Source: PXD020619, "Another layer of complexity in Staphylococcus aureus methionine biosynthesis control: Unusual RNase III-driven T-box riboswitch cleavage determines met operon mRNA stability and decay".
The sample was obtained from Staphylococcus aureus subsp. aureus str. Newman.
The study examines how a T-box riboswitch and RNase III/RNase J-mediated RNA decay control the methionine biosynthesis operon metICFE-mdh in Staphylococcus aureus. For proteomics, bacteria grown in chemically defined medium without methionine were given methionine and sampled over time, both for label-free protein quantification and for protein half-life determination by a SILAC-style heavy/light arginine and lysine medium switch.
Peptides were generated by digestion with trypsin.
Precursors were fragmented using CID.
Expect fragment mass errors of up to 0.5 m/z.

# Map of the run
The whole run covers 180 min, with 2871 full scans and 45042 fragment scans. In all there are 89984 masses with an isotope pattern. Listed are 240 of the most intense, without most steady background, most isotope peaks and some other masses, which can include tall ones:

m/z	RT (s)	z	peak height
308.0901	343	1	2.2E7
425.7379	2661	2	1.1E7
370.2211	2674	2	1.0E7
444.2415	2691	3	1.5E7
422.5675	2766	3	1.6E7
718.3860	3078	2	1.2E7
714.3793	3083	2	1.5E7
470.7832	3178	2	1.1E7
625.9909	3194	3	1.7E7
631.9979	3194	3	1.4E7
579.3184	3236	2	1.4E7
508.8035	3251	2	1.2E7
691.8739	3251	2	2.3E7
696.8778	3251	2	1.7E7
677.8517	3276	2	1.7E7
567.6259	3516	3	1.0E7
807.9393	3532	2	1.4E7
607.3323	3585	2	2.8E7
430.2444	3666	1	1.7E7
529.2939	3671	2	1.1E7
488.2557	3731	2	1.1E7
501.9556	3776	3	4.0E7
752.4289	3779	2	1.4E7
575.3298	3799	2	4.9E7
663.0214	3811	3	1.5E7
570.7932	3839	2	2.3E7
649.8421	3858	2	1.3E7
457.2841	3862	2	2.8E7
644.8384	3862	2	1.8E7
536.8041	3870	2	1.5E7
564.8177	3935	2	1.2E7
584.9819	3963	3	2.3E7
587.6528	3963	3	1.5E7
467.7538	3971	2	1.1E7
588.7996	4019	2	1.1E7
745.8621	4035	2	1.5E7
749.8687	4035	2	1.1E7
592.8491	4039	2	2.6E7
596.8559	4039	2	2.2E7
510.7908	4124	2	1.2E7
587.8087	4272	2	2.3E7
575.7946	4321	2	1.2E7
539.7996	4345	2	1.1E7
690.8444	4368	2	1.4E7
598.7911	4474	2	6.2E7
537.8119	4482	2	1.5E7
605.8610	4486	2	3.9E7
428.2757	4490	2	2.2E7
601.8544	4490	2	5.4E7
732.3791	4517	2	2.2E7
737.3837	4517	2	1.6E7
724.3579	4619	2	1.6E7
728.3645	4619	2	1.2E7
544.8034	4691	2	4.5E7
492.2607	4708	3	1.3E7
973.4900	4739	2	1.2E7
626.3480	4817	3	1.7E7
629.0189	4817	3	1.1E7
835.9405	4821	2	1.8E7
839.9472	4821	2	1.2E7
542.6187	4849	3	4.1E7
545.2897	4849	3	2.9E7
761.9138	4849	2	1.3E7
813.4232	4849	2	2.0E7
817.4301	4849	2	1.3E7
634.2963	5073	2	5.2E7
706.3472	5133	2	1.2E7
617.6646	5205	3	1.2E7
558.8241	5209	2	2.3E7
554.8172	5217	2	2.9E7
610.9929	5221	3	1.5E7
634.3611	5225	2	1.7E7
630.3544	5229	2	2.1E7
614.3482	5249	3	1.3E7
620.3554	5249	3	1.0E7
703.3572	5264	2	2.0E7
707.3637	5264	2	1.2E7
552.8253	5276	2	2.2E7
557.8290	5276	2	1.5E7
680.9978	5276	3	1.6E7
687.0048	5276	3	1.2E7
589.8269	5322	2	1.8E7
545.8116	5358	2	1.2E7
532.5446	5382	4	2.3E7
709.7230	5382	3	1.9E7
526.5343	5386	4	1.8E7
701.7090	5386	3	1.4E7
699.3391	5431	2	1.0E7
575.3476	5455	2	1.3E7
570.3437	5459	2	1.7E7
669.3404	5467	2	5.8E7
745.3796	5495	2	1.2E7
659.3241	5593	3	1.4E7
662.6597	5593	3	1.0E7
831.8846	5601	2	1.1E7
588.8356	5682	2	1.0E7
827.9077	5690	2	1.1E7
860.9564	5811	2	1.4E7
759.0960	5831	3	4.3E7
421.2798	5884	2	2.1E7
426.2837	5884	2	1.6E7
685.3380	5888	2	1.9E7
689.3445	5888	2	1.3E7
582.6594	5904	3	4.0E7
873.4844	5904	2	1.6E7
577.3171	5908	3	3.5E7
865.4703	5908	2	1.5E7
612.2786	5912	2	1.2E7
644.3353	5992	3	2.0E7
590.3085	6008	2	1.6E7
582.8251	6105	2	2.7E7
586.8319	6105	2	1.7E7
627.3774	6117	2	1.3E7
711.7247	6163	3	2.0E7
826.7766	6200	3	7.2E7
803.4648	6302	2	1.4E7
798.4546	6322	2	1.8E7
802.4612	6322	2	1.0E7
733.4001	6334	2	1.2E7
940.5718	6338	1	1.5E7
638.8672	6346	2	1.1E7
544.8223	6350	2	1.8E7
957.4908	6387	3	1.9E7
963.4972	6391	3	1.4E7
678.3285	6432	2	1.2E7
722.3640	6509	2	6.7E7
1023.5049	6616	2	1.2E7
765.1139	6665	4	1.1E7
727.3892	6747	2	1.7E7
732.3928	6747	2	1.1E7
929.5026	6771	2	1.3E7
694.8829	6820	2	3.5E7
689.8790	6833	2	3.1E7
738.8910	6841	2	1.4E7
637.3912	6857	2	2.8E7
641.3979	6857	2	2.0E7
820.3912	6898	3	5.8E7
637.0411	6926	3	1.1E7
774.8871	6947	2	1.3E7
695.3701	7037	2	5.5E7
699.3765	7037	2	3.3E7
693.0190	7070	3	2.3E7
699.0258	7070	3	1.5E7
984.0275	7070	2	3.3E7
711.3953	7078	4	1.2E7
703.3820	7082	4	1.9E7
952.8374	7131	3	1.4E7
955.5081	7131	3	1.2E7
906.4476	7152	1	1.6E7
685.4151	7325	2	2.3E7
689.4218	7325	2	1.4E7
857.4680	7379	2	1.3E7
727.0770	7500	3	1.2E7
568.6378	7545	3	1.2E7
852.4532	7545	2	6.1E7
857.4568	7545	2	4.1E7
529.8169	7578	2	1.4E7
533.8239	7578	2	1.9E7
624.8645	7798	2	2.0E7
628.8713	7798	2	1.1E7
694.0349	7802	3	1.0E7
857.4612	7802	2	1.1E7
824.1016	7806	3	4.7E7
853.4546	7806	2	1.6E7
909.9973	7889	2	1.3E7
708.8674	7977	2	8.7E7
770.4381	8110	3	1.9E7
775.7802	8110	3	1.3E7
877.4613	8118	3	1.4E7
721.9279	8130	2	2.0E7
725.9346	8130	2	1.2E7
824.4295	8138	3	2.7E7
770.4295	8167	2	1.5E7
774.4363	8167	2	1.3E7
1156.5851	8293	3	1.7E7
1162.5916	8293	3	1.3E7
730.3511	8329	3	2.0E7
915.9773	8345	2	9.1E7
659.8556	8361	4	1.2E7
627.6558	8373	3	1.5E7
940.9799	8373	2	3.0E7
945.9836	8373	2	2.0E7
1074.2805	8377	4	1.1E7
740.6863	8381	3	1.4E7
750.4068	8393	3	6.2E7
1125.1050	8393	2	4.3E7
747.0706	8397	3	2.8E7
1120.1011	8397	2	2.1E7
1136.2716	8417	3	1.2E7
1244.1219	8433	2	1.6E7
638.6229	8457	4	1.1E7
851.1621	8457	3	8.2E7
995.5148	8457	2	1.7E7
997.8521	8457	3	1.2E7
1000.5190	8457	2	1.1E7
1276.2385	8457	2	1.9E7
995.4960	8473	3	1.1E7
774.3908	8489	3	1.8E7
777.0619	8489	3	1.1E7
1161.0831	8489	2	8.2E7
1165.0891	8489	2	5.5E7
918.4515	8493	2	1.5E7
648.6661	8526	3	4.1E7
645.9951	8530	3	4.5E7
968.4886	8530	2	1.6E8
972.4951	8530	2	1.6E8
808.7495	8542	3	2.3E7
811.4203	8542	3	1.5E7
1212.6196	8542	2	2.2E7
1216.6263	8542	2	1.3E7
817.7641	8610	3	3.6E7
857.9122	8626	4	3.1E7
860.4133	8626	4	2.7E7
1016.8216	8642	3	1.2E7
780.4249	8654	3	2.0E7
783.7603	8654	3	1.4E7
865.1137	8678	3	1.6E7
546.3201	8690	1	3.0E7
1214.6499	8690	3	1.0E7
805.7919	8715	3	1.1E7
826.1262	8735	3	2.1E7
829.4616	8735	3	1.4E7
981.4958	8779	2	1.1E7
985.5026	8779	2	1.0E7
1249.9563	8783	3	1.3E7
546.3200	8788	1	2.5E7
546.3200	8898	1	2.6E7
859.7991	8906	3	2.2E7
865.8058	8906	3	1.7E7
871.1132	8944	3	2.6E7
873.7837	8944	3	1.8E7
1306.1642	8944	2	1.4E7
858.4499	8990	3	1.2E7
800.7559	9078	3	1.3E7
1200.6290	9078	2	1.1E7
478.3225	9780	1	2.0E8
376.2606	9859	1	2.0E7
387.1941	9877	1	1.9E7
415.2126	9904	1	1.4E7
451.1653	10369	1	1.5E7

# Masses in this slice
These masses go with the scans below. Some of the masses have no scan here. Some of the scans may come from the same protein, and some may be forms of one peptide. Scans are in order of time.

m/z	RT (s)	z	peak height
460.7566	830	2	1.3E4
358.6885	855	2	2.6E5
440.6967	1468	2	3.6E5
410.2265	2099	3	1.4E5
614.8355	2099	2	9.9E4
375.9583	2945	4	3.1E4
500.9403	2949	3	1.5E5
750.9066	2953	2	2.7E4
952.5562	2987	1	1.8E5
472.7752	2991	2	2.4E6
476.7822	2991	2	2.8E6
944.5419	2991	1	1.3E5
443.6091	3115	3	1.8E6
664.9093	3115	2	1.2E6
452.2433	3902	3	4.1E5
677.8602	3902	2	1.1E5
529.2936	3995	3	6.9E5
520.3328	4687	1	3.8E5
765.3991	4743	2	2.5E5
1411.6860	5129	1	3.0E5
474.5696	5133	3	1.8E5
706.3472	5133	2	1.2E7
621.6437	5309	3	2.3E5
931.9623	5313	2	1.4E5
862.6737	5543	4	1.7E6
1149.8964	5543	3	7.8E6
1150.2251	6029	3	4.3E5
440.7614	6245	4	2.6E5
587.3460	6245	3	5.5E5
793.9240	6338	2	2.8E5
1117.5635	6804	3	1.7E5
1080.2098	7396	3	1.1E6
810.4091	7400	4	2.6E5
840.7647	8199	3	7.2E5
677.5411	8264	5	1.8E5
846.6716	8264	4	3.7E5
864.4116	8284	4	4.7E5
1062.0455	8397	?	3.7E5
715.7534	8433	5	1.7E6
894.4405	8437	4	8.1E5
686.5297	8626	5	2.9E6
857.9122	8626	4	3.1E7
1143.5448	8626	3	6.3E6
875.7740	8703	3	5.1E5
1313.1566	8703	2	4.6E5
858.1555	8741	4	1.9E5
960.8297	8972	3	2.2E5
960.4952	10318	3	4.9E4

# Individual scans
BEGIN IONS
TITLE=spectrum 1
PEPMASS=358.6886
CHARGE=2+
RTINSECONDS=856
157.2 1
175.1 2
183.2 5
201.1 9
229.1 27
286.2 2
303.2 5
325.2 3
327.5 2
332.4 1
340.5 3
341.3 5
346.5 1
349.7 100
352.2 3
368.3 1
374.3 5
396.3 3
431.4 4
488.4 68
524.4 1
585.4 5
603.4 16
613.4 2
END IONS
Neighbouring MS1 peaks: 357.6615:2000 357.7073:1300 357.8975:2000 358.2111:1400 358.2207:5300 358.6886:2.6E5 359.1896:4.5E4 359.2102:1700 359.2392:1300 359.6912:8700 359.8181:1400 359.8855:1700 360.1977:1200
Sequence: LDGGAQR
Certainty: 0.99
Protein: Glyceraldehyde-3-phosphate dehydrogenase (gapA, P0A038)
Annotation:
mz,ion
175.1,y1
201.1,a2
229.1,b2
303.2,y2
325.2,b4-H2O
349.7,p-H2O++
374.3,y3
396.3,b5-H2O
431.4,y4
488.4,y5
585.4,y6-H2O
603.4,y6

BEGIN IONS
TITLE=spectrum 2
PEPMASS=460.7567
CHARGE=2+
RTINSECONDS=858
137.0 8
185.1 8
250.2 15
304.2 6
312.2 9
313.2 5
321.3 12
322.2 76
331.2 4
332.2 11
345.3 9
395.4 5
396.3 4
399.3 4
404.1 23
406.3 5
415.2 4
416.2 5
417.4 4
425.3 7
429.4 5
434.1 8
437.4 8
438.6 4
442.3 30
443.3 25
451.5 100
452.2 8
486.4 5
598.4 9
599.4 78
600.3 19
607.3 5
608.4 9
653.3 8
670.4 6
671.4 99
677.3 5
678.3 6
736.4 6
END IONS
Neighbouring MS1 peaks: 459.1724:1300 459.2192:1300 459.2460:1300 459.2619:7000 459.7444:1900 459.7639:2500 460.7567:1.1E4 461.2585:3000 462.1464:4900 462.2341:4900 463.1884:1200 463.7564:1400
Sequence: LK(+8.01)AYDHR(+10.01)
Certainty: 0.99
Protein: Small ribosomal subunit protein uS10 (rpsJ, A6QJ93)
Annotation:
mz,ion
185.1,y1
250.2,b2
321.3,b3
322.2,y2
404.1,y6++
451.5,p-H2O++
599.4,b5
600.3,y4
653.3,y5-H2O
671.4,y5
736.4,b6

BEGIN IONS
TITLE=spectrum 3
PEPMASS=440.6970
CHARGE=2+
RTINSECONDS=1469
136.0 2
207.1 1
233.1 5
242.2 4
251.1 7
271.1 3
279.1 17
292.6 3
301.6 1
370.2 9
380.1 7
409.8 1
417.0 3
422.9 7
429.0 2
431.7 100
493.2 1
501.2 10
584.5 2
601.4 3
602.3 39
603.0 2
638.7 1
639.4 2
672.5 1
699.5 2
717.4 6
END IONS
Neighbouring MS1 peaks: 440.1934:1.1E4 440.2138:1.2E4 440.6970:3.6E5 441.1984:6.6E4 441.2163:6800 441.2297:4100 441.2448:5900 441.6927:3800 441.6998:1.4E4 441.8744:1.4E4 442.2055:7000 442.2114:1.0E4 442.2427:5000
Sequence: YDTMQGR(+10.01)
Certainty: 0.99
Protein: Glyceraldehyde-3-phosphate dehydrogenase (gapA, P0A038)
Annotation:
mz,ion
242.2,y2
251.1,a2
279.1,b2
370.2,y3
380.1,b3
431.7,p-H2O++
493.2,b4-H2O
501.2,y4
602.3,y5
717.4,y6

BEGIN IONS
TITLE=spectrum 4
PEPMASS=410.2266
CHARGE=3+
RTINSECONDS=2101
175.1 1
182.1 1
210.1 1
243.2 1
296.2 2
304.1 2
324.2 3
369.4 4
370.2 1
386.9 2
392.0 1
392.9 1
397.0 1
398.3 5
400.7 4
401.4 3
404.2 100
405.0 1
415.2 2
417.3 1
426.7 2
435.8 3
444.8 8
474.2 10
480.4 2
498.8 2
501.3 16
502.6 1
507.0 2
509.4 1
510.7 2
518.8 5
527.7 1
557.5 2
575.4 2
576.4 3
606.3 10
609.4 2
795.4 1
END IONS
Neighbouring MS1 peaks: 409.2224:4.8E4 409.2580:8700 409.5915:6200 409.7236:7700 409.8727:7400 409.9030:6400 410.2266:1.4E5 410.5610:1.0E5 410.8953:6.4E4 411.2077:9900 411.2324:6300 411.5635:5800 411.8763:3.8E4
Sequence: QVIREEGLER
Certainty: 0.99
Protein: GMP synthase [glutamine-hydrolyzing] (guaA, A6QE71)
Annotation:
mz,ion
304.1,y2
324.2,b3-NH3
369.4,b6-H2O++
404.2,p-H2O+++
435.8,y7-H2O++
444.8,y7++
474.2,y4
501.3,y8++
518.8,b9-H2O++
609.4,b5-NH3

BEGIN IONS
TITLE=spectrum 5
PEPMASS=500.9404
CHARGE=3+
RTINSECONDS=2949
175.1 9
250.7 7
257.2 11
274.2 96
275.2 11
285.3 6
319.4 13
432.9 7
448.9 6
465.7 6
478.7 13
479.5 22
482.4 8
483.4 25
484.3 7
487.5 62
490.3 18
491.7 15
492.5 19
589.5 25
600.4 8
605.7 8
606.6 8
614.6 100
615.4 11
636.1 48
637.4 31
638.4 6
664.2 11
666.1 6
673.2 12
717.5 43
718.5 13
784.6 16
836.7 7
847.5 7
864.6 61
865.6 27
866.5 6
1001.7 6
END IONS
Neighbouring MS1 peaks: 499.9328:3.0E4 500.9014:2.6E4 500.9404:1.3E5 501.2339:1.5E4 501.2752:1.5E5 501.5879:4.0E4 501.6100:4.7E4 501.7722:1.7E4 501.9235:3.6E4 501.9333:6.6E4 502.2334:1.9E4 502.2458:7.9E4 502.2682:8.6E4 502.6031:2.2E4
Sequence: RIYGVQFHPEVR
Certainty: 0.99
Protein: GMP synthase [glutamine-hydrolyzing] (guaA, A6QE71)
Annotation:
mz,ion
175.1,y1
250.7,y4++
257.2,y2-NH3
274.2,y2
319.4,y5++
432.9,b7++
482.4,y4-H2O
483.4,y4-NH3
484.3,y4-NH3 isotope
490.3,b4
492.5,b8-H2O++
589.5,b5
614.6,b10++
637.4,y5
638.4,y5 isotope
664.2,b11++ or y11-H2O++
673.2,y11++
717.5,b6
718.5,b6 isotope
784.6,y6
847.5,b7-NH3
864.6,b7
865.6,b7 isotope
1001.7,b8

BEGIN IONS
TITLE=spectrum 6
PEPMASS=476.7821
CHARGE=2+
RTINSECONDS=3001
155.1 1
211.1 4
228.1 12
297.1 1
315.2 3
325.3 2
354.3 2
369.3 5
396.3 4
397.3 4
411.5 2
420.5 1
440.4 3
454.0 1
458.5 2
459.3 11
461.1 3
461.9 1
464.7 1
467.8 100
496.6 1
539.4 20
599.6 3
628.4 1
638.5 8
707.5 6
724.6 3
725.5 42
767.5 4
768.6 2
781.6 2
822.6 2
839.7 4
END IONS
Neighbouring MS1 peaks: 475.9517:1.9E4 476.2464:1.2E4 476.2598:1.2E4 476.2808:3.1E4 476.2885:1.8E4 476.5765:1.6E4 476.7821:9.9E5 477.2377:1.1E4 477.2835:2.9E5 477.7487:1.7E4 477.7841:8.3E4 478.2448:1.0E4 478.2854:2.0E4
Sequence: LNSVVDAVK(+8.01)
Certainty: 0.99
Protein: UPF0478 protein SAV1739 (SAV1739, Q99TC5)
Annotation:
mz,ion
211.1,b2-NH3
228.1,b2
315.2,b3
325.3,y3
396.3,b4-H2O
397.3,b4-NH3
440.4,y4
467.8,p-H2O++
539.4,y5
628.4,b6
638.5,y6
707.5,y7-H2O
725.5,y7
822.6,y8-NH3
839.7,y8

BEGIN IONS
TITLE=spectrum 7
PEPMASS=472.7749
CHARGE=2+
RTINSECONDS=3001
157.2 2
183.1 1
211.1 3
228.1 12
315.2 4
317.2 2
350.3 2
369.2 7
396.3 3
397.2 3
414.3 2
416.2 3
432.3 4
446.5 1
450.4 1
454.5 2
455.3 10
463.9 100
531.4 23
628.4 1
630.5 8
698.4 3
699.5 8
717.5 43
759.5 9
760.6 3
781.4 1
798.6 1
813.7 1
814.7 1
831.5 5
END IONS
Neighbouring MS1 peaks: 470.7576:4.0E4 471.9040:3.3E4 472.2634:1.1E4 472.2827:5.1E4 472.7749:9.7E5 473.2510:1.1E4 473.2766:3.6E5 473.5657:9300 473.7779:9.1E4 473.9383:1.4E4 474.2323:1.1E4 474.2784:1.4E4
Compared with scan 6, this peptide measures about 8.01 Da lighter. Recurring here: that scan's b2, b3 and b6. Shifted by that mass: that scan's y4 to 432.3, y5 to 531.4, y6 to 630.5, y7 to 717.5, y8 to 831.5.
Sequence: LNSVVDAVK
Certainty: 0.99
Protein: UPF0478 protein SAV1739 (SAV1739, Q99TC5)
Annotation:
mz,ion
211.1,b2-NH3
228.1,b2
315.2,b3
396.3,b4-H2O
397.2,b4-NH3
416.2,y8++
432.3,y4
463.9,p-H2O++
531.4,y5
628.4,b6
630.5,y6
699.5,b7
717.5,y7
781.4,b8-NH3
798.6,b8
831.5,y8

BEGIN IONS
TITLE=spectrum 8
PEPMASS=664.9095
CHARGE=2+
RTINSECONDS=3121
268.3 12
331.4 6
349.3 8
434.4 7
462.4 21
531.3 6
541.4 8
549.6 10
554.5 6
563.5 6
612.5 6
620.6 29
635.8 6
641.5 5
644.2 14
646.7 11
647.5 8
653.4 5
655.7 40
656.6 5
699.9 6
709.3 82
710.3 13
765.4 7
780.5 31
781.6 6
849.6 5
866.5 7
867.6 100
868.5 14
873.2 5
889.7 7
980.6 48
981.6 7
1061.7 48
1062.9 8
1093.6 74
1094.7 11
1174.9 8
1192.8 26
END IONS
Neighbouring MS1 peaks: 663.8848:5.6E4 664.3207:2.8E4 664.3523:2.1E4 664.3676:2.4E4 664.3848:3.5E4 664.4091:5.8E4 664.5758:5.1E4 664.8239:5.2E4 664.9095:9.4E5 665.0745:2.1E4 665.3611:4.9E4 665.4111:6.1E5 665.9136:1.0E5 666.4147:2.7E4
Sequence: K(+8.01)VLISAPATGDLK(+8.01)
Certainty: 0.99
Protein: Glyceraldehyde-3-phosphate dehydrogenase (gapA, P0A038)
Annotation:
mz,ion
268.3,y2
331.4,b3-H2O
349.3,b3
462.4,b4
541.4,y5
549.6,b5
612.5,y6
620.6,b6
655.7,p-H2O++
709.3,y7
710.3,y7 isotope
780.5,y8
781.6,y8 isotope
849.6,y9-H2O
867.6,y9
868.5,y9 isotope
889.7,b9
980.6,y10
981.6,y10 isotope
1061.7,b11
1062.9,b11 isotope
1093.6,y11
1094.7,y11 isotope
1192.8,y12

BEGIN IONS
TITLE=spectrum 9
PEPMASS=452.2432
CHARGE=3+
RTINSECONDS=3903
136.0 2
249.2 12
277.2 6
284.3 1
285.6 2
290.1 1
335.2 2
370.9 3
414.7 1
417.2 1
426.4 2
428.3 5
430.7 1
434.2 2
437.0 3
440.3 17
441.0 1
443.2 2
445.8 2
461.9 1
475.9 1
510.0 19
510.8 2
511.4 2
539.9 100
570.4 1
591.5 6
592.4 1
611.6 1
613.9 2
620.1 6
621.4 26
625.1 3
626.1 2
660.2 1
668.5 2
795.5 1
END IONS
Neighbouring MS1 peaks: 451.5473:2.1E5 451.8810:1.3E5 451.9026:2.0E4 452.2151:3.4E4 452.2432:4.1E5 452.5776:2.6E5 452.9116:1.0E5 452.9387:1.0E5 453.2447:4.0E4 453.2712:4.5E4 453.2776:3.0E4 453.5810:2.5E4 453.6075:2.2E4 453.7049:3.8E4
Sequence: IYGVQFHPEVR(+10.01)
Certainty: 0.99
Protein: GMP synthase [glutamine-hydrolyzing] (guaA, A6QE71)
Annotation:
mz,ion
136.0,imm. Y
249.2,a2
277.2,b2
510.0,y4
539.9,y9++
621.4,y10++

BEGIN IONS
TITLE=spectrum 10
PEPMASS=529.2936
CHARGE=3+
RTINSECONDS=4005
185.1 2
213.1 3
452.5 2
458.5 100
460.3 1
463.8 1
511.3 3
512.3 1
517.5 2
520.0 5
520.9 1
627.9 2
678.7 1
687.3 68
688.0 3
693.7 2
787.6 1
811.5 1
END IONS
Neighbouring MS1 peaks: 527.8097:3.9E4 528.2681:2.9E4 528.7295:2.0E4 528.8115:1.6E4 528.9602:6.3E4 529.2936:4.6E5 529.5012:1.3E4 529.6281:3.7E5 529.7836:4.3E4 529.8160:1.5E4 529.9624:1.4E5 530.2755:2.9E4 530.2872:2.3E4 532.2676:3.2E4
Sequence: VIPEIDGK(+8.01)LDGGAQR(+10.01)
Certainty: 0.70
Protein: Glyceraldehyde-3-phosphate dehydrogenase (gapA, P0A038), if the peptide is right
Annotation:
mz,ion
213.1,b2
458.5,y13+++
687.3,y13++

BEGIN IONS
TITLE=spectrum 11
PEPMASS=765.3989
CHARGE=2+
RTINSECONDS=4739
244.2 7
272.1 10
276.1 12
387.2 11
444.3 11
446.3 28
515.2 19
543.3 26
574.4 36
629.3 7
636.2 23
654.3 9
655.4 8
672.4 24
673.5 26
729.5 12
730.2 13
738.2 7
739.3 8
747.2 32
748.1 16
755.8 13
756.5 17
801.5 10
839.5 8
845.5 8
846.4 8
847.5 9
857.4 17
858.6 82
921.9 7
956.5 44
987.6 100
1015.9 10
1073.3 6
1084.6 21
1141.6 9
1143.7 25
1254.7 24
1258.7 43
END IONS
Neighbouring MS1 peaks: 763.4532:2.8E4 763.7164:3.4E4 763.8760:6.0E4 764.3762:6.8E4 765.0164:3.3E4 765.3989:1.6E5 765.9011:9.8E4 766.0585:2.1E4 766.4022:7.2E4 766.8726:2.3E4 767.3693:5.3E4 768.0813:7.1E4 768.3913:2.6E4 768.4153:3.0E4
Sequence: (+57.02)-TLDGVEGQVQGITR
Certainty: 0.75
Protein: UPF0478 protein SAV1739 (SAV1739, Q99TC5), if the peptide is right
Annotation:
mz,ion
244.2,a2
272.1,b2
276.1,y2
387.2,b3
444.3,b4
446.3,y4
543.3,b5
574.4,y5
654.3,b6-H2O
672.4,b6
673.5,y6
729.5,b7
756.5,p-H2O++
801.5,y7
839.5,b8-H2O
857.4,b8
858.6,y8
956.5,b9
987.6,y9
1084.6,b10
1141.6,b11
1143.7,y11
1254.7,b12
1258.7,y12

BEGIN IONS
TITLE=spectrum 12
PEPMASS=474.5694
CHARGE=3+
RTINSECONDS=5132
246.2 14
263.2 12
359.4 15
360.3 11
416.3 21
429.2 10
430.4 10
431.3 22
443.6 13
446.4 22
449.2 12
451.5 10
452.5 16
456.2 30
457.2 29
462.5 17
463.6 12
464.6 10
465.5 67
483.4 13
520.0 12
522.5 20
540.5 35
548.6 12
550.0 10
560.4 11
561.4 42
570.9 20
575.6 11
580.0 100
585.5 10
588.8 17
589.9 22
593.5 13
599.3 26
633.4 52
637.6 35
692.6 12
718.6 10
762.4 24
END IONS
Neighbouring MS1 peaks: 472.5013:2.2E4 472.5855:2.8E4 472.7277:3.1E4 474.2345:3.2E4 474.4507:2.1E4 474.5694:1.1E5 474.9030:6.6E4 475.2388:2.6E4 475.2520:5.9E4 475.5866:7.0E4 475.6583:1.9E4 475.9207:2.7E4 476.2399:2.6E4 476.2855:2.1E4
Sequence: FTGEVEVVDGGFR(+10.01)
Certainty: 0.50
Also possible: RTDSAEEIMELK (prob. 0.05)
Protein: Glyceraldehyde-3-phosphate dehydrogenase (gapA, P0A038), if the peptide is right
Annotation under the best match:
mz,ion
431.3,b8++
446.4,y4
561.4,y5
637.6,y12++
762.4,b7

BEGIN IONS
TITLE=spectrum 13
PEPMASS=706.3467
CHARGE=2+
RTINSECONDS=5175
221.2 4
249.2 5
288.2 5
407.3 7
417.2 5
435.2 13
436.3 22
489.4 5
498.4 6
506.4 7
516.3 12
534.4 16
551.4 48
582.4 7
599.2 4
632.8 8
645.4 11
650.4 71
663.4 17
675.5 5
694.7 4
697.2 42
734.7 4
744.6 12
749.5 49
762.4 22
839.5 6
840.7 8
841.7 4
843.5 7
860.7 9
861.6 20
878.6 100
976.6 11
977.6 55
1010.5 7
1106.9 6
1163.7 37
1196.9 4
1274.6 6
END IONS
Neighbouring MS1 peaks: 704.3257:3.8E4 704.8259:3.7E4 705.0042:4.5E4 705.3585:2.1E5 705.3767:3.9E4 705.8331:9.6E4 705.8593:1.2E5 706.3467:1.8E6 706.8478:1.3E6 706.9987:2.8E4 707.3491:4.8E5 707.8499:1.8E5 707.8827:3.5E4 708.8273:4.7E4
Sequence: FTGEVEVVDGGFR
Certainty: 0.99
Protein: Glyceraldehyde-3-phosphate dehydrogenase (gapA, P0A038)
Annotation:
mz,ion
221.2,a2
249.2,b2
288.2,b3-H2O
407.3,a4
417.2,b4-H2O
435.2,b4
436.3,y4
489.4,y9++
506.4,a5
516.3,b5-H2O
534.4,b5
551.4,y5
582.4,y11++
632.8,y12++
645.4,b6-H2O
650.4,y6
663.4,b6
697.2,p-H2O++
744.6,b7-H2O
749.5,y7
762.4,b7
843.5,b8-H2O
861.6,b8
878.6,y8
976.6,b9
977.6,y9
1163.7,y11

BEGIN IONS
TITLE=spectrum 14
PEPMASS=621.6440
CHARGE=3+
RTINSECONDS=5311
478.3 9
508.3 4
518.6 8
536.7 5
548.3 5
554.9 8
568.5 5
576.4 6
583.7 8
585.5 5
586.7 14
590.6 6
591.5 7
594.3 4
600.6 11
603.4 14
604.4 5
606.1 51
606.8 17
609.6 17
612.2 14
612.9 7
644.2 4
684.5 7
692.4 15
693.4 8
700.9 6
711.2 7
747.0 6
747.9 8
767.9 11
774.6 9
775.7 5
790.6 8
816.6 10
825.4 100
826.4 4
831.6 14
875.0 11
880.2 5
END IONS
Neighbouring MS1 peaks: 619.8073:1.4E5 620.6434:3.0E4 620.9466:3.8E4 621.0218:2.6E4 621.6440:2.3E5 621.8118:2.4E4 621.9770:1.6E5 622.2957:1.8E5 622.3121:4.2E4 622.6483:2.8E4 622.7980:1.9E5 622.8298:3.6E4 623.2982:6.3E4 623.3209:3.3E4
Sequence: NVDLSK(+8.01)YDEVTIYC(+57.02)K(+8.01)
Certainty: 0.99
Protein: Uncharacterized protein (NWMN_0677, A0A0H3K7H0)
Annotation:
mz,ion
478.3,y3
586.7,b10++
591.5,y4
692.4,y5
767.9,y12++
825.4,y13++
875.0,y14++

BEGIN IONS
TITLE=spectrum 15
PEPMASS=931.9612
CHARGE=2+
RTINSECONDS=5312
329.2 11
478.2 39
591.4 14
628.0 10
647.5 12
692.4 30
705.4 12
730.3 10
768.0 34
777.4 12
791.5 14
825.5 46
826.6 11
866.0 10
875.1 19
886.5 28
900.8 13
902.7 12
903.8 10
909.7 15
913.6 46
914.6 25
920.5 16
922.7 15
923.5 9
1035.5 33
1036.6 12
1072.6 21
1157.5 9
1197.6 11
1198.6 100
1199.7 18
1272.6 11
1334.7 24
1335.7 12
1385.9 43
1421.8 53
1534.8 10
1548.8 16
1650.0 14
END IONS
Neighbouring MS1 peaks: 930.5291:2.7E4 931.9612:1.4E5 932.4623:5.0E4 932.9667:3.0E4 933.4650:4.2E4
The same neutral mass as scan 14, in a different charge state and at about the same time. Shared peaks include that scan's y3, y4, y5, y12++, y13++ and y14++.
Sequence: NVDLSK(+8.01)YDEVTIYC(+57.02)K(+8.01)
Certainty: 0.99
Protein: Uncharacterized protein (NWMN_0677, A0A0H3K7H0)
Annotation:
mz,ion
329.2,b3
478.2,y3
591.4,y4
647.5,b6-H2O
692.4,y5
768.0,y12++
791.5,y6
825.5,y13++
866.0,y14-H2O++
875.1,y14++
920.5,y7
1035.5,y8
1036.6,y8 isotope
1072.6,b9
1198.6,y9
1199.7,y9 isotope
1272.6,b11
1334.7,y10
1335.7,y10 isotope
1385.9,b12
1421.8,y11
1534.8,y12
1548.8,b13
1650.0,y13

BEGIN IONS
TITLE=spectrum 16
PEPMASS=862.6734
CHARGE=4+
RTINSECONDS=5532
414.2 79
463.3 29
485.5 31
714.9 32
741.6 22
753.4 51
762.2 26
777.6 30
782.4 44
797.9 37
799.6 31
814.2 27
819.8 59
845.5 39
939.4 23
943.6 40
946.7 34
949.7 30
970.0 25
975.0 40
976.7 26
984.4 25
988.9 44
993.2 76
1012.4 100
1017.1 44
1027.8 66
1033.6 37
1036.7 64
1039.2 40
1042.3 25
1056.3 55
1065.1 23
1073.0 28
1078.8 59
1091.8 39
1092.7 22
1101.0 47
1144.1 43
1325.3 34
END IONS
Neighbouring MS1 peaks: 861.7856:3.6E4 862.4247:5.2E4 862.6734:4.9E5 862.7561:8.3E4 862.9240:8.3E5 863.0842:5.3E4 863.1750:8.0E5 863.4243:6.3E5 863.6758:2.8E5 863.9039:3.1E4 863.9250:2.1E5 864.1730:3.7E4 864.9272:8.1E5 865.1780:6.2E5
Sequence: TIVFNTNHQELDGSETVVSGASC(+57.02)TTNSLAPVAK
Certainty: 0.90
Protein: Glyceraldehyde-3-phosphate dehydrogenase (gapA, P0A038)
Annotation:
mz,ion
414.2,y4
485.5,y5
799.6,y8
943.6,b17++
946.7,y19++
993.2,b18++
1036.7,b19++
1065.1,b20++
1078.8,y31+++
1101.0,b21++
1144.1,b22++
1325.3,b25++

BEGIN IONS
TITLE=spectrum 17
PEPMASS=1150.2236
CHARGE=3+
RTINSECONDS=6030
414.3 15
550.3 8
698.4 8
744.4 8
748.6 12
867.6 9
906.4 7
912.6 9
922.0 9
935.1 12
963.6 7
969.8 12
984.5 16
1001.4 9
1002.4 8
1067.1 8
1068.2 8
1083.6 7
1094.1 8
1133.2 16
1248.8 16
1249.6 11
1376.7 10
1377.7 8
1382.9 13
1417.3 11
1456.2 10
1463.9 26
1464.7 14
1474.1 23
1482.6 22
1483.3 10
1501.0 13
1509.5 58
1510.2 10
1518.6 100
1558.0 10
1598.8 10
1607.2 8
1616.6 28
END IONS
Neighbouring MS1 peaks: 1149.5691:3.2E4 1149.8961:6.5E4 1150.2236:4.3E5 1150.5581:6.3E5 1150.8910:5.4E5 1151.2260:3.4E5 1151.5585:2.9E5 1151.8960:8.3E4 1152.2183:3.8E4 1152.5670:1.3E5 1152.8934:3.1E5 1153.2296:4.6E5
Sequence: TIVFNTNHQELDGSETVVSGASC(+57.02)TTN(+0.98)SLAPVAK
Certainty: 0.65
Also possible: TIVFNTN(+0.98)HQELDGSETVVSGASC(+57.02)TTNSLAPVAK (prob. 0.10); TIVFN(+0.98)TNHQELDGSETVVSGASC(+57.02)TTNSLAPVAK (prob. 0.10)
Protein: Glyceraldehyde-3-phosphate dehydrogenase (gapA, P0A038)
Annotation under the best match:
mz,ion
414.3,y4
1133.2,y23++
1382.9,b26++
1417.3,b27-H2O++
1474.1,b28-NH3++ or b28-H2O++
1482.6,b28++
1509.5,b29-H2O++
1518.6,b29++
1558.0,b30-H2O++
1607.2,b31-H2O++
1616.6,b31++

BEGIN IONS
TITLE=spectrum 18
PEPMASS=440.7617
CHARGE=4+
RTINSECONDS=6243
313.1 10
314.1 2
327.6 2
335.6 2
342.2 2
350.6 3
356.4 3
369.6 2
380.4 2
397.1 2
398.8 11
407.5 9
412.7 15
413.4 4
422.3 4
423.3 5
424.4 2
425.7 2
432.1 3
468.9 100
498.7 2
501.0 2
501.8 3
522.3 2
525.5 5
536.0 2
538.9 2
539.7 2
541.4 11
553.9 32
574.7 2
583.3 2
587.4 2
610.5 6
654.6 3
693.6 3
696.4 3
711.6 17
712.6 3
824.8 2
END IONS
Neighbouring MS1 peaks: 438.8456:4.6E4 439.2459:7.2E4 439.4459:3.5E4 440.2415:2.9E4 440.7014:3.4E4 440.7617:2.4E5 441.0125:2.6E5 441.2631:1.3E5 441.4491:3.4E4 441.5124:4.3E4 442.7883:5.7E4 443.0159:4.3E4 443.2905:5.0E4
Sequence: KLGIELGIPEHLVWR
Certainty: 0.90
Protein: GMP synthase [glutamine-hydrolyzing] (guaA, A6QE71)
Annotation:
mz,ion
313.1,y7+++
407.5,y10+++
412.7,b8++ or b4
468.9,y7++
525.5,y8++
541.4,b5
553.9,y9++
610.5,y10++
654.6,b6
711.6,b7
712.6,b7 isotope

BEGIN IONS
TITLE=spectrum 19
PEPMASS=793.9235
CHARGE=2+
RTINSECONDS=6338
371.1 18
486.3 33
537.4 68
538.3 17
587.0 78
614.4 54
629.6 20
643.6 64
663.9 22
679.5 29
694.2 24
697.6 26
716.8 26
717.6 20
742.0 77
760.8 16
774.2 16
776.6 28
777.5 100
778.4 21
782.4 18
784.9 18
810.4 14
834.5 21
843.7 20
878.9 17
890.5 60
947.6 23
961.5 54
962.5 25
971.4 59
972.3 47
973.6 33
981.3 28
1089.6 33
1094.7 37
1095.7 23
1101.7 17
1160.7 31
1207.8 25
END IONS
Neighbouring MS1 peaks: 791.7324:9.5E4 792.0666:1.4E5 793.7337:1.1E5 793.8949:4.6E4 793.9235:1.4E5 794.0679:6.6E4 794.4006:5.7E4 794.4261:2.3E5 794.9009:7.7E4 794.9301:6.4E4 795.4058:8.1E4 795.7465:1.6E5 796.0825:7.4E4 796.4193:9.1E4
Sequence: SLLLAQALYQDGER(+10.01)
Certainty: 0.99
Protein: Pantothenate synthetase (panC, A6QK85)
Annotation:
mz,ion
371.1,y3
486.3,y4
614.4,y5
679.5,b7-H2O
694.2,y12++
697.6,b7
777.5,y6
778.4,y6 isotope
784.9,p-H2O++
890.5,y7
961.5,y8
962.5,y8 isotope
973.6,b9
1089.6,y9
1101.7,b10
1160.7,y10

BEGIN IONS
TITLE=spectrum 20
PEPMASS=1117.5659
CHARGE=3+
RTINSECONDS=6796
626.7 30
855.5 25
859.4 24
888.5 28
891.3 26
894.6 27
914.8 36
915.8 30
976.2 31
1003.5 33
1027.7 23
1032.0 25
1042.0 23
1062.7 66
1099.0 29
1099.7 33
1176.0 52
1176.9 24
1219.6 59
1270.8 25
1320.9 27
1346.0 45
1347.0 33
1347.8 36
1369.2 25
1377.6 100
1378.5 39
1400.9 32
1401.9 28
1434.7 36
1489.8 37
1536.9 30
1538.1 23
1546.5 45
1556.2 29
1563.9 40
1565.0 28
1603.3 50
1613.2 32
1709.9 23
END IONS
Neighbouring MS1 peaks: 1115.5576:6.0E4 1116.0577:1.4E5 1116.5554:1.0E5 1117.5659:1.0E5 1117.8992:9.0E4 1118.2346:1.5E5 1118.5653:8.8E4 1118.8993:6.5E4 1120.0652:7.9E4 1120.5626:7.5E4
Sequence: KLNEINSDIQNMYAENQGLLETDKTIIDK
Certainty: 0.60
Also possible: KINEINSDIQNMYAENQGLLETDKTIIDK (prob. 0.25)
Protein: Uncharacterized protein (NWMN_2444, A0A0H3KIY0)
Annotation under the best match:
mz,ion
859.4,y15++
894.6,y16++
914.8,b8
976.2,y17++
1003.5,b17++
1027.7,b9
1032.0,b18++ or y27-NH3+++
1042.0,y18++
1062.7,y9
1099.0,y19++
1176.0,y10
1176.9,y10 isotope
1270.8,y11-H2O
1346.0,y12
1347.0,y12 isotope
1377.6,y24++
1400.9,b12
1401.9,b12 isotope
1563.9,b13
1565.0,b13 isotope

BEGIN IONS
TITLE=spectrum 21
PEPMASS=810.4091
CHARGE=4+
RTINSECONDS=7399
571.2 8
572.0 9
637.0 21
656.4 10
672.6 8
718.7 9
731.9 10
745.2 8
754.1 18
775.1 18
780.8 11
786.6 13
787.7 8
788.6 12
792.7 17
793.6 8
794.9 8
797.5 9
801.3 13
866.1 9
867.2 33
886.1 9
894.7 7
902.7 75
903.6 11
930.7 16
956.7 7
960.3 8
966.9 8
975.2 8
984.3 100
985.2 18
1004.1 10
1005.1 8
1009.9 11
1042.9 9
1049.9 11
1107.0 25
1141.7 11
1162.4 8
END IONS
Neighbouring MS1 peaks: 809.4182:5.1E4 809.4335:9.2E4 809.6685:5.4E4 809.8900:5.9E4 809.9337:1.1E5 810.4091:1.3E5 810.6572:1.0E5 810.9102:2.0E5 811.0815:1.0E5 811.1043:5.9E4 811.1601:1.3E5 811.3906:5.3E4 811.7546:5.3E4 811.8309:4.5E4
Sequence: LNEINSDIQNMYAENQGLLETDK(+8.01)TIIDK(+8.01)
Certainty: 0.85
Protein: Uncharacterized protein (NWMN_2444, A0A0H3KIY0)
Annotation:
mz,ion
867.2,y15++
886.1,y23+++
902.7,y16++
984.3,y17++
1049.9,y18++
1107.0,y19++
1141.7,b10

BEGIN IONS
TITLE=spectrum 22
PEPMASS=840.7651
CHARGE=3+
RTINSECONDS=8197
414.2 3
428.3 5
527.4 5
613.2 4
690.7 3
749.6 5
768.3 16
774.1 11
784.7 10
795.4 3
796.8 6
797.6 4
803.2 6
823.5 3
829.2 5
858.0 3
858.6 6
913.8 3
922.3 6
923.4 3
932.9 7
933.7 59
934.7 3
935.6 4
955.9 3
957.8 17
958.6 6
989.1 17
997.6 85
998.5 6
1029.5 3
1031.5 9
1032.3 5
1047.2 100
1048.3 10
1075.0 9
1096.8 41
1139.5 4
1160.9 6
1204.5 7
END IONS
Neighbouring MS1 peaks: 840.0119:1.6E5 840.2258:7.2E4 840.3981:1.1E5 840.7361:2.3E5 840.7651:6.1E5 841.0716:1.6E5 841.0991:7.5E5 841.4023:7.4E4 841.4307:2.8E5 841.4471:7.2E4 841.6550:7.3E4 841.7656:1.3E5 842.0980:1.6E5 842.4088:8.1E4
Sequence: ISQVVQWSNVAMEIADK(+8.01)WQNR(+10.01)
Certainty: 0.99
Protein: UPF0478 protein SAV1739 (SAV1739, Q99TC5)
Annotation:
mz,ion
428.3,b4
527.4,b5
613.2,y4
690.7,y11++
749.6,y5
768.3,y19-H2O+++
774.1,y19+++
784.7,b14-H2O++
823.5,b7-H2O
829.2,b15++
933.7,y15++
935.6,y7
997.6,y16++
1031.5,y8-NH3
1047.2,y17++
1096.8,y18++

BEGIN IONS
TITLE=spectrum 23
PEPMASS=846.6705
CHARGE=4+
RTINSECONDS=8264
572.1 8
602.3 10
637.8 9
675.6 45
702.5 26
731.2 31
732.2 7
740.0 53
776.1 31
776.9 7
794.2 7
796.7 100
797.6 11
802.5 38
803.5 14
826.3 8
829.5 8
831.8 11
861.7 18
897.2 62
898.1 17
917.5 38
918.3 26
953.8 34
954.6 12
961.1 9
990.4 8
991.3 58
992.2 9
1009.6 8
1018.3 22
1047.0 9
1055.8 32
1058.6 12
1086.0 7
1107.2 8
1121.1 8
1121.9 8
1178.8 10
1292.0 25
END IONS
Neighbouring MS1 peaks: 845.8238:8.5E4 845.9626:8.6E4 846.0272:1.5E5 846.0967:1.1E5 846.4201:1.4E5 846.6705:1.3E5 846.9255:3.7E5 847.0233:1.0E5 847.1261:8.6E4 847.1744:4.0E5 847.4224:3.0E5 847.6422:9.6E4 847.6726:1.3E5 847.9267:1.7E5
Sequence: SHHNVGGLPEDMEFELIEPINTLFK(+8.01)DEVR(+10.01)
Certainty: 0.90
Protein: GMP synthase [glutamine-hydrolyzing] (guaA, A6QE71)
Annotation:
mz,ion
572.1,b11++
637.8,b12++
675.6,y11++
702.5,b13++
740.0,y12++
776.1,b14++
796.7,y13++
802.5,b8
803.5,b8 isotope
829.5,y20+++
861.7,y21+++
897.2,b16++
917.5,y15++
953.8,b17++
991.3,y16++ or b26+++
1018.3,b18++
1055.8,y17++
1121.1,y18++
1178.8,y19++
1292.0,y21++

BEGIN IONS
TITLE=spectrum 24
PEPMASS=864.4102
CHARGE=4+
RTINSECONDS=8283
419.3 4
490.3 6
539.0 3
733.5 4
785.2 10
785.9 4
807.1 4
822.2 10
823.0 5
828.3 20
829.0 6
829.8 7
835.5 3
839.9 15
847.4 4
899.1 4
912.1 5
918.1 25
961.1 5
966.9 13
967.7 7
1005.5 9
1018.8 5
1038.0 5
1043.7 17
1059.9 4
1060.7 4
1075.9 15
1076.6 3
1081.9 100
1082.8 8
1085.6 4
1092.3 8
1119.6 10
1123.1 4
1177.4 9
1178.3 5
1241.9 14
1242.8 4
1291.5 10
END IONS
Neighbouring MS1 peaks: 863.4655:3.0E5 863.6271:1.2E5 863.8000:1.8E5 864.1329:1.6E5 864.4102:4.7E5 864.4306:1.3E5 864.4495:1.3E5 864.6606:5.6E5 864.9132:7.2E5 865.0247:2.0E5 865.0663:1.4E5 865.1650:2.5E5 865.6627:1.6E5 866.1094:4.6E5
Sequence: VLNDDFGLVEGLM(+15.99)TTIHAYTGDQNTQDAPHR(+10.01)
Certainty: 0.98
Protein: Glyceraldehyde-3-phosphate dehydrogenase (gapA, P0A038)
Annotation:
mz,ion
419.3,y3
490.3,y4
785.2,y21+++
822.2,y22-H2O+++
828.3,y22+++
966.9,y26+++
1005.5,y27+++
1018.8,y18++
1043.7,y28+++
1076.6,y9
1081.9,y29+++
1085.6,b10-NH3
1092.3,y19++
1119.6,y30+++
1177.4,y21++
1241.9,y22++
1291.5,y23++

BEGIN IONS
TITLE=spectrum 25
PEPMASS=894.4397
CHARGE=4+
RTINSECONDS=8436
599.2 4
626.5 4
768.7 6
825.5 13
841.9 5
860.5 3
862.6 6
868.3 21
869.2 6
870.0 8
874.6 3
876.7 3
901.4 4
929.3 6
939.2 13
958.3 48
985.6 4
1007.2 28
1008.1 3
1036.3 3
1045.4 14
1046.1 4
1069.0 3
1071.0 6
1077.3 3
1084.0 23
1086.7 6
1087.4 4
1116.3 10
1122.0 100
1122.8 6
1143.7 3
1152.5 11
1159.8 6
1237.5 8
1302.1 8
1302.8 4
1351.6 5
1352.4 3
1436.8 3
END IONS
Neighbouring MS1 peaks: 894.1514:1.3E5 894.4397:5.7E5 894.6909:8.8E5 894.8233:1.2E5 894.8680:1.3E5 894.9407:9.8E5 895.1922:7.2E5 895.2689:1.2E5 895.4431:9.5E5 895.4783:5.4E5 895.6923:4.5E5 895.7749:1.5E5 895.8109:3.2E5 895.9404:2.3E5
Against scan 24, the neutral mass is about 120.12 Da heavier. Shifted by that mass, divided by the ion's charge: that scan's y19++ to 1152.5 (y20++ here), y22++ to 1302.1 (y23++ here), y22+++ to 868.3 (y23+++ here), y23++ to 1351.6 (y24++ here), y26+++ to 1007.2 (y27+++ here).
Sequence: VLNDDFGLVEGLMTTIHAYTGDQNTQDAPHR(+10.01)K(+8.01)
Certainty: 0.99
Protein: Glyceraldehyde-3-phosphate dehydrogenase (gapA, P0A038)
Annotation:
mz,ion
626.5,y5
868.3,y23+++
874.6,b8
939.2,y25+++
958.3,y26+++
985.6,y17++
1007.2,y27+++
1036.3,y18++
1045.4,y28+++ or b19++
1086.7,y19++
1122.0,y30+++
1152.5,y20++
1159.8,b11
1302.1,y23++
1351.6,y24++

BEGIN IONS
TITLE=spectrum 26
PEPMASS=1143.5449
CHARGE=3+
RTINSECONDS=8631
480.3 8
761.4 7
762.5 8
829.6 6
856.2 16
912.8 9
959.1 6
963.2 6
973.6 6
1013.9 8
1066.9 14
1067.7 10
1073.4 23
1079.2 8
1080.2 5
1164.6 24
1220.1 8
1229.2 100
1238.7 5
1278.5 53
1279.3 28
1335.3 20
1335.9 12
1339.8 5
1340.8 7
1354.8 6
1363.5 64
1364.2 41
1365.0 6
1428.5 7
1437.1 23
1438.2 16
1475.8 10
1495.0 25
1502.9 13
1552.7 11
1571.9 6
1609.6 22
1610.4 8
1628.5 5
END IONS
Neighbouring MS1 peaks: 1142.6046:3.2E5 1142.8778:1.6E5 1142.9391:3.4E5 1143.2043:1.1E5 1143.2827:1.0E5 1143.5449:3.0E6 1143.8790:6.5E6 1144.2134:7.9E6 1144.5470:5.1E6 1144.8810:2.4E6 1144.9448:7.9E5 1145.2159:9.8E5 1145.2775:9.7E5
Compared with scan 25, the neutral mass is about 146.12 Da lighter. Shifted by that mass, divided by the ion's charge: scan 25's y5 to 480.3 (y4 here), y17++ to 912.8 (y16++ here), y18++ to 963.2 (y17++ here), y19++ to 1013.9 (y18++ here), y20++ to 1079.2 (y19++ here).
Sequence: VLNDDFGLVEGLMTTIHAYTGDQNTQDAPHR
Certainty: 0.99
Protein: Glyceraldehyde-3-phosphate dehydrogenase (gapA, P0A038)
Annotation:
mz,ion
480.3,y4
761.4,b7
856.2,y15++
912.8,y16++
963.2,y17++
973.6,b9
1013.9,y18++
1066.9,y9
1079.2,y19++
1238.7,y11
1278.5,y23++
1339.8,y12
1363.5,y25++
1437.1,y26++
1502.9,y13

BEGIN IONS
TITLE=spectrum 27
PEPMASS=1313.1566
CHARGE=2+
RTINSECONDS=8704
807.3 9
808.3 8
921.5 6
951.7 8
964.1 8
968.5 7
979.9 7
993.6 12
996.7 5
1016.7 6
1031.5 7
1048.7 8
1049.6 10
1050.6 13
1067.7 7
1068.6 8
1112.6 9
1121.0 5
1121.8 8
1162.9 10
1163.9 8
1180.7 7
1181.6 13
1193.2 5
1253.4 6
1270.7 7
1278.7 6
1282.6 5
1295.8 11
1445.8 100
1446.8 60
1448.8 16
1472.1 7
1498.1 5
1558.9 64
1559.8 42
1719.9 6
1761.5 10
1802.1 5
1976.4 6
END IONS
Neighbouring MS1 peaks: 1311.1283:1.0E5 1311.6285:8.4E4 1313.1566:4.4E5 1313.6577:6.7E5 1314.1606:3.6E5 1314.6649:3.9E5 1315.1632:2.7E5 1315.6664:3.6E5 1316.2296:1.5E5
Sequence: EIWQYFTVLPNIQSVGVMGDYR(+10.01)
Certainty: 0.90
Protein: GMP synthase [glutamine-hydrolyzing] (guaA, A6QE71)
Annotation:
mz,ion
807.3,y7
951.7,b7-NH3
968.5,b7
993.6,y9
1049.6,b8-H2O
1050.6,b8-NH3
1067.7,b8
1180.7,b9
1445.8,y13
1446.8,y13 isotope
1558.9,y14
1559.8,y14 isotope
1719.9,b14
1802.1,b15-NH3

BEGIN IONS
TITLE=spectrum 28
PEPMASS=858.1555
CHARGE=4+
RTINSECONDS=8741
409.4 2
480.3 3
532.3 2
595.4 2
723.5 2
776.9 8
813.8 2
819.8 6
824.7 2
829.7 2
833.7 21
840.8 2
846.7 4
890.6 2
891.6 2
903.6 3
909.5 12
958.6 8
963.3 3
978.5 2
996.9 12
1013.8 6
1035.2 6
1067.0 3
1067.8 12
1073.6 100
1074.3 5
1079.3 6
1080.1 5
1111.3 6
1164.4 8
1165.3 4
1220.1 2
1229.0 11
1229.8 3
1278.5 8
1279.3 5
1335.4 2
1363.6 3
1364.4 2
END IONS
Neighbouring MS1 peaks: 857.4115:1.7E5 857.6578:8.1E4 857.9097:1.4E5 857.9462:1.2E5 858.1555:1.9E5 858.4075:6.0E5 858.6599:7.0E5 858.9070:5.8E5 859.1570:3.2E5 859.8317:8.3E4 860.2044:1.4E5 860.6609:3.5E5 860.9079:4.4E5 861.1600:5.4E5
Relative to scan 26, the neutral mass is about 0.98 Da heavier. Recurring here: that scan's y4, y23++ and y25++.
Sequence: VLNDDFGLVEGLMTTIHAYTGDQN(+0.98)TQDAPHR
Certainty: 0.65
Also possible: VLNDDFGLVEGLMTTIHAYTGDQ(+0.98)NTQDAPHR (prob. 0.15)
Protein: Glyceraldehyde-3-phosphate dehydrogenase (gapA, P0A038), if the peptide is right
Annotation under the best match:
mz,ion
409.4,y3
480.3,y4
595.4,y5
723.5,y6
776.9,y21+++
890.6,y24+++
909.5,y25+++
958.6,y26+++
996.9,y27+++
1067.8,y9 or y29-NH3+++
1073.6,y29+++
1164.4,y21++ or y10-H2O
1220.1,y22-H2O++
1229.0,y22++
1278.5,y23++
1363.6,y25++

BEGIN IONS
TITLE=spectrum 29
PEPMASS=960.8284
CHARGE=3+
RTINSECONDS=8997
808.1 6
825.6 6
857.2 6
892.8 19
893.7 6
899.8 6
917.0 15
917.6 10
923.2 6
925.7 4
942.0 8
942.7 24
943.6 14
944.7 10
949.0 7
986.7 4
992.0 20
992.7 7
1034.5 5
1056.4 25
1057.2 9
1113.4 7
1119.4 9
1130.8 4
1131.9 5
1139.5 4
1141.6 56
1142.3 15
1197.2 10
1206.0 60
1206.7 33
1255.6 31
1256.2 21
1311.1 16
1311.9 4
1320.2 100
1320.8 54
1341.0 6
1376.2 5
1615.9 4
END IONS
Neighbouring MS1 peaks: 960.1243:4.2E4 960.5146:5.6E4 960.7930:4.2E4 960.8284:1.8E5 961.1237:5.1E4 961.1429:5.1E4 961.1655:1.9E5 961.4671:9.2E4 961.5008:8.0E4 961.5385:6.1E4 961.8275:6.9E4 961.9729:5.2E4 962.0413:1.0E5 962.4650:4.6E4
Sequence: IQEVEGLEVVAVN(+0.98)DLTDDDMLAHLLK
Certainty: 0.75
Protein: Glyceraldehyde-3-phosphate dehydrogenase (gapA, P0A038), if the peptide is right
Annotation:
mz,ion
808.1,y14++
825.6,y7
892.8,y16++
942.7,y17++
992.0,y18++
1056.4,y19++
1113.4,y20++
1141.6,y21++
1197.2,y22-H2O++
1206.0,y22++
1255.6,y23++
1311.1,b24++ or y24-H2O++
1320.2,y24++

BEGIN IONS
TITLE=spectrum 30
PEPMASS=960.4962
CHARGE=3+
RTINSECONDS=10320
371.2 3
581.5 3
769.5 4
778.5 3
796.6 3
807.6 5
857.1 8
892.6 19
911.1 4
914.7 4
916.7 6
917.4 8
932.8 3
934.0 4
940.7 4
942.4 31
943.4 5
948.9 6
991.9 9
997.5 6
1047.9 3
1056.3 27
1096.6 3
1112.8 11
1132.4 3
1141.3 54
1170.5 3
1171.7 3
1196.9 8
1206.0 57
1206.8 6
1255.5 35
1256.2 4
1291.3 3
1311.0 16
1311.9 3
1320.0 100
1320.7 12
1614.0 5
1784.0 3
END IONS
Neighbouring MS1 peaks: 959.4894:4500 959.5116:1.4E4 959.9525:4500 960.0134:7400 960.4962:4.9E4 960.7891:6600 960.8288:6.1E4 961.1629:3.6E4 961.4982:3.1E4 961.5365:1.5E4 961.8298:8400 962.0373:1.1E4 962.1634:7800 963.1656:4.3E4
Sequence: IQEVEGLEVVAVNDLTDDDMLAHLLK
Certainty: 0.99
Protein: Glyceraldehyde-3-phosphate dehydrogenase (gapA, P0A038)
Annotation:
mz,ion
371.2,b3
769.5,b7
857.1,y15++
892.6,y16++
940.7,y8
942.4,y17++
991.9,y18++
997.5,b9
1056.3,y19++
1096.6,b10
1112.8,y20++
1132.4,y21-H2O++
1141.3,y21++
1170.5,y10
1196.9,y22-H2O++
1206.0,y22++
1255.5,y23++
1311.0,b24++ or y24-H2O++
1320.0,y24++
1614.0,y14
1784.0,y16

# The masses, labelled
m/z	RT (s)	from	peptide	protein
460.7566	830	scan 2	LK(+8.01)AYDHR(+10.01)	rpsJ
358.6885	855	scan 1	LDGGAQR	gapA
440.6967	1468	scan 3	YDTMQGR(+10.01)	gapA
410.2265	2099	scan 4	QVIREEGLER	guaA
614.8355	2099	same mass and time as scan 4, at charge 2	QVIREEGLER	guaA
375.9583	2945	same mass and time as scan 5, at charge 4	RIYGVQFHPEVR	guaA
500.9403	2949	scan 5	RIYGVQFHPEVR	guaA
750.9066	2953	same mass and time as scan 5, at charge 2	RIYGVQFHPEVR	guaA
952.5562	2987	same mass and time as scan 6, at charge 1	LNSVVDAVK(+8.01)	SAV1739
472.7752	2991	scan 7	LNSVVDAVK	SAV1739
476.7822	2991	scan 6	LNSVVDAVK(+8.01)	SAV1739
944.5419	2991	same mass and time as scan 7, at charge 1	LNSVVDAVK	SAV1739
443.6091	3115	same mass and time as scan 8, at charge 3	K(+8.01)VLISAPATGDLK(+8.01)	gapA
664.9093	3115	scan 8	K(+8.01)VLISAPATGDLK(+8.01)	gapA
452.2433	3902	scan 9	IYGVQFHPEVR(+10.01)	guaA
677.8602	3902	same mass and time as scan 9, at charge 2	IYGVQFHPEVR(+10.01)	guaA
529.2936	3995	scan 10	VIPEIDGK(+8.01)LDGGAQR(+10.01) (uncertain)	gapA, if the peptide is right
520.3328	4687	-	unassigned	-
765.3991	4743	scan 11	(+57.02)-TLDGVEGQVQGITR (uncertain)	SAV1739, if the peptide is right
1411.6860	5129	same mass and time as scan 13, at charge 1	FTGEVEVVDGGFR	gapA
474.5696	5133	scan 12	FTGEVEVVDGGFR(+10.01) (only a guess)	gapA, if the peptide is right
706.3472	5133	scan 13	FTGEVEVVDGGFR	gapA
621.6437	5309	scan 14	NVDLSK(+8.01)YDEVTIYC(+57.02)K(+8.01)	Uncharacterized protein (A0A0H3K7H0)
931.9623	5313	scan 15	NVDLSK(+8.01)YDEVTIYC(+57.02)K(+8.01)	Uncharacterized protein (A0A0H3K7H0)
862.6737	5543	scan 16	TIVFNTNHQELDGSETVVSGASC(+57.02)TTNSLAPVAK	gapA
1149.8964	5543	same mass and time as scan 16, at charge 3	TIVFNTNHQELDGSETVVSGASC(+57.02)TTNSLAPVAK	gapA
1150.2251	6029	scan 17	TIVFNTNHQELDGSETVVSGASC(+57.02)TTN(+0.98)SLAPVAK (site uncertain)	gapA
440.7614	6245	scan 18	KLGIELGIPEHLVWR	guaA
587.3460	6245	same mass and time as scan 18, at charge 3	KLGIELGIPEHLVWR	guaA
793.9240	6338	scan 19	SLLLAQALYQDGER(+10.01)	panC
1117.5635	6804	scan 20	KLNEINSDIQNMYAENQGLLETDKTIIDK (I or L uncertain)	Uncharacterized protein (A0A0H3KIY0)
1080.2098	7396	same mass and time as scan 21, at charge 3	LNEINSDIQNMYAENQGLLETDK(+8.01)TIIDK(+8.01)	Uncharacterized protein (A0A0H3KIY0)
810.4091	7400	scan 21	LNEINSDIQNMYAENQGLLETDK(+8.01)TIIDK(+8.01)	Uncharacterized protein (A0A0H3KIY0)
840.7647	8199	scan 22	ISQVVQWSNVAMEIADK(+8.01)WQNR(+10.01)	SAV1739
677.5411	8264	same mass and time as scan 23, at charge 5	SHHNVGGLPEDMEFELIEPINTLFK(+8.01)DEVR(+10.01)	guaA
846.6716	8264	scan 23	SHHNVGGLPEDMEFELIEPINTLFK(+8.01)DEVR(+10.01)	guaA
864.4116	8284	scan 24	VLNDDFGLVEGLM(+15.99)TTIHAYTGDQNTQDAPHR(+10.01)	gapA
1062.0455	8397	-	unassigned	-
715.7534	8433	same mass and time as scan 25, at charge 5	VLNDDFGLVEGLMTTIHAYTGDQNTQDAPHR(+10.01)K(+8.01)	gapA
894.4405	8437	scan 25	VLNDDFGLVEGLMTTIHAYTGDQNTQDAPHR(+10.01)K(+8.01)	gapA
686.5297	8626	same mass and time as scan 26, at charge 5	VLNDDFGLVEGLMTTIHAYTGDQNTQDAPHR	gapA
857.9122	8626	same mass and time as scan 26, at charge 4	VLNDDFGLVEGLMTTIHAYTGDQNTQDAPHR	gapA
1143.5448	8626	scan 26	VLNDDFGLVEGLMTTIHAYTGDQNTQDAPHR	gapA
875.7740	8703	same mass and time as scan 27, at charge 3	EIWQYFTVLPNIQSVGVMGDYR(+10.01)	guaA
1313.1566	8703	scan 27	EIWQYFTVLPNIQSVGVMGDYR(+10.01)	guaA
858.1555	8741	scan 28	VLNDDFGLVEGLMTTIHAYTGDQN(+0.98)TQDAPHR (uncertain)	gapA, if the peptide is right
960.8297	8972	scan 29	IQEVEGLEVVAVN(+0.98)DLTDDDMLAHLLK (uncertain)	gapA, if the peptide is right
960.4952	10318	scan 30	IQEVEGLEVVAVNDLTDDDMLAHLLK	gapA

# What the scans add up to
- Scans 1, 3, 8, 13, 16, 17, 24, 25, 26 and 30: 8 peptides of Glyceraldehyde-3-phosphate dehydrogenase (gapA, P0A038). These scans cover residues 21-66, 116-193 and 228-234 of its 336 residues. Scans 10, 12, 28 and 29 may belong here too.
- Scans 4, 5, 9, 18, 23 and 27: 6 peptides of GMP synthase [glutamine-hydrolyzing] (guaA, A6QE71). These scans cover residues 165-176, 345-388 and 421-452 of its 513 residues.
- Scans 6, 7 and 22: 2 peptides of UPF0478 protein SAV1739 (SAV1739, Q99TC5). These scans cover residues 76-84 and 115-135 of its 163 residues. Scan 11 may belong here too.
- Scans 20 and 21: 2 peptides of Uncharacterized protein (NWMN_2444, A0A0H3KIY0). These scans cover residues 30-58 of its 85 residues.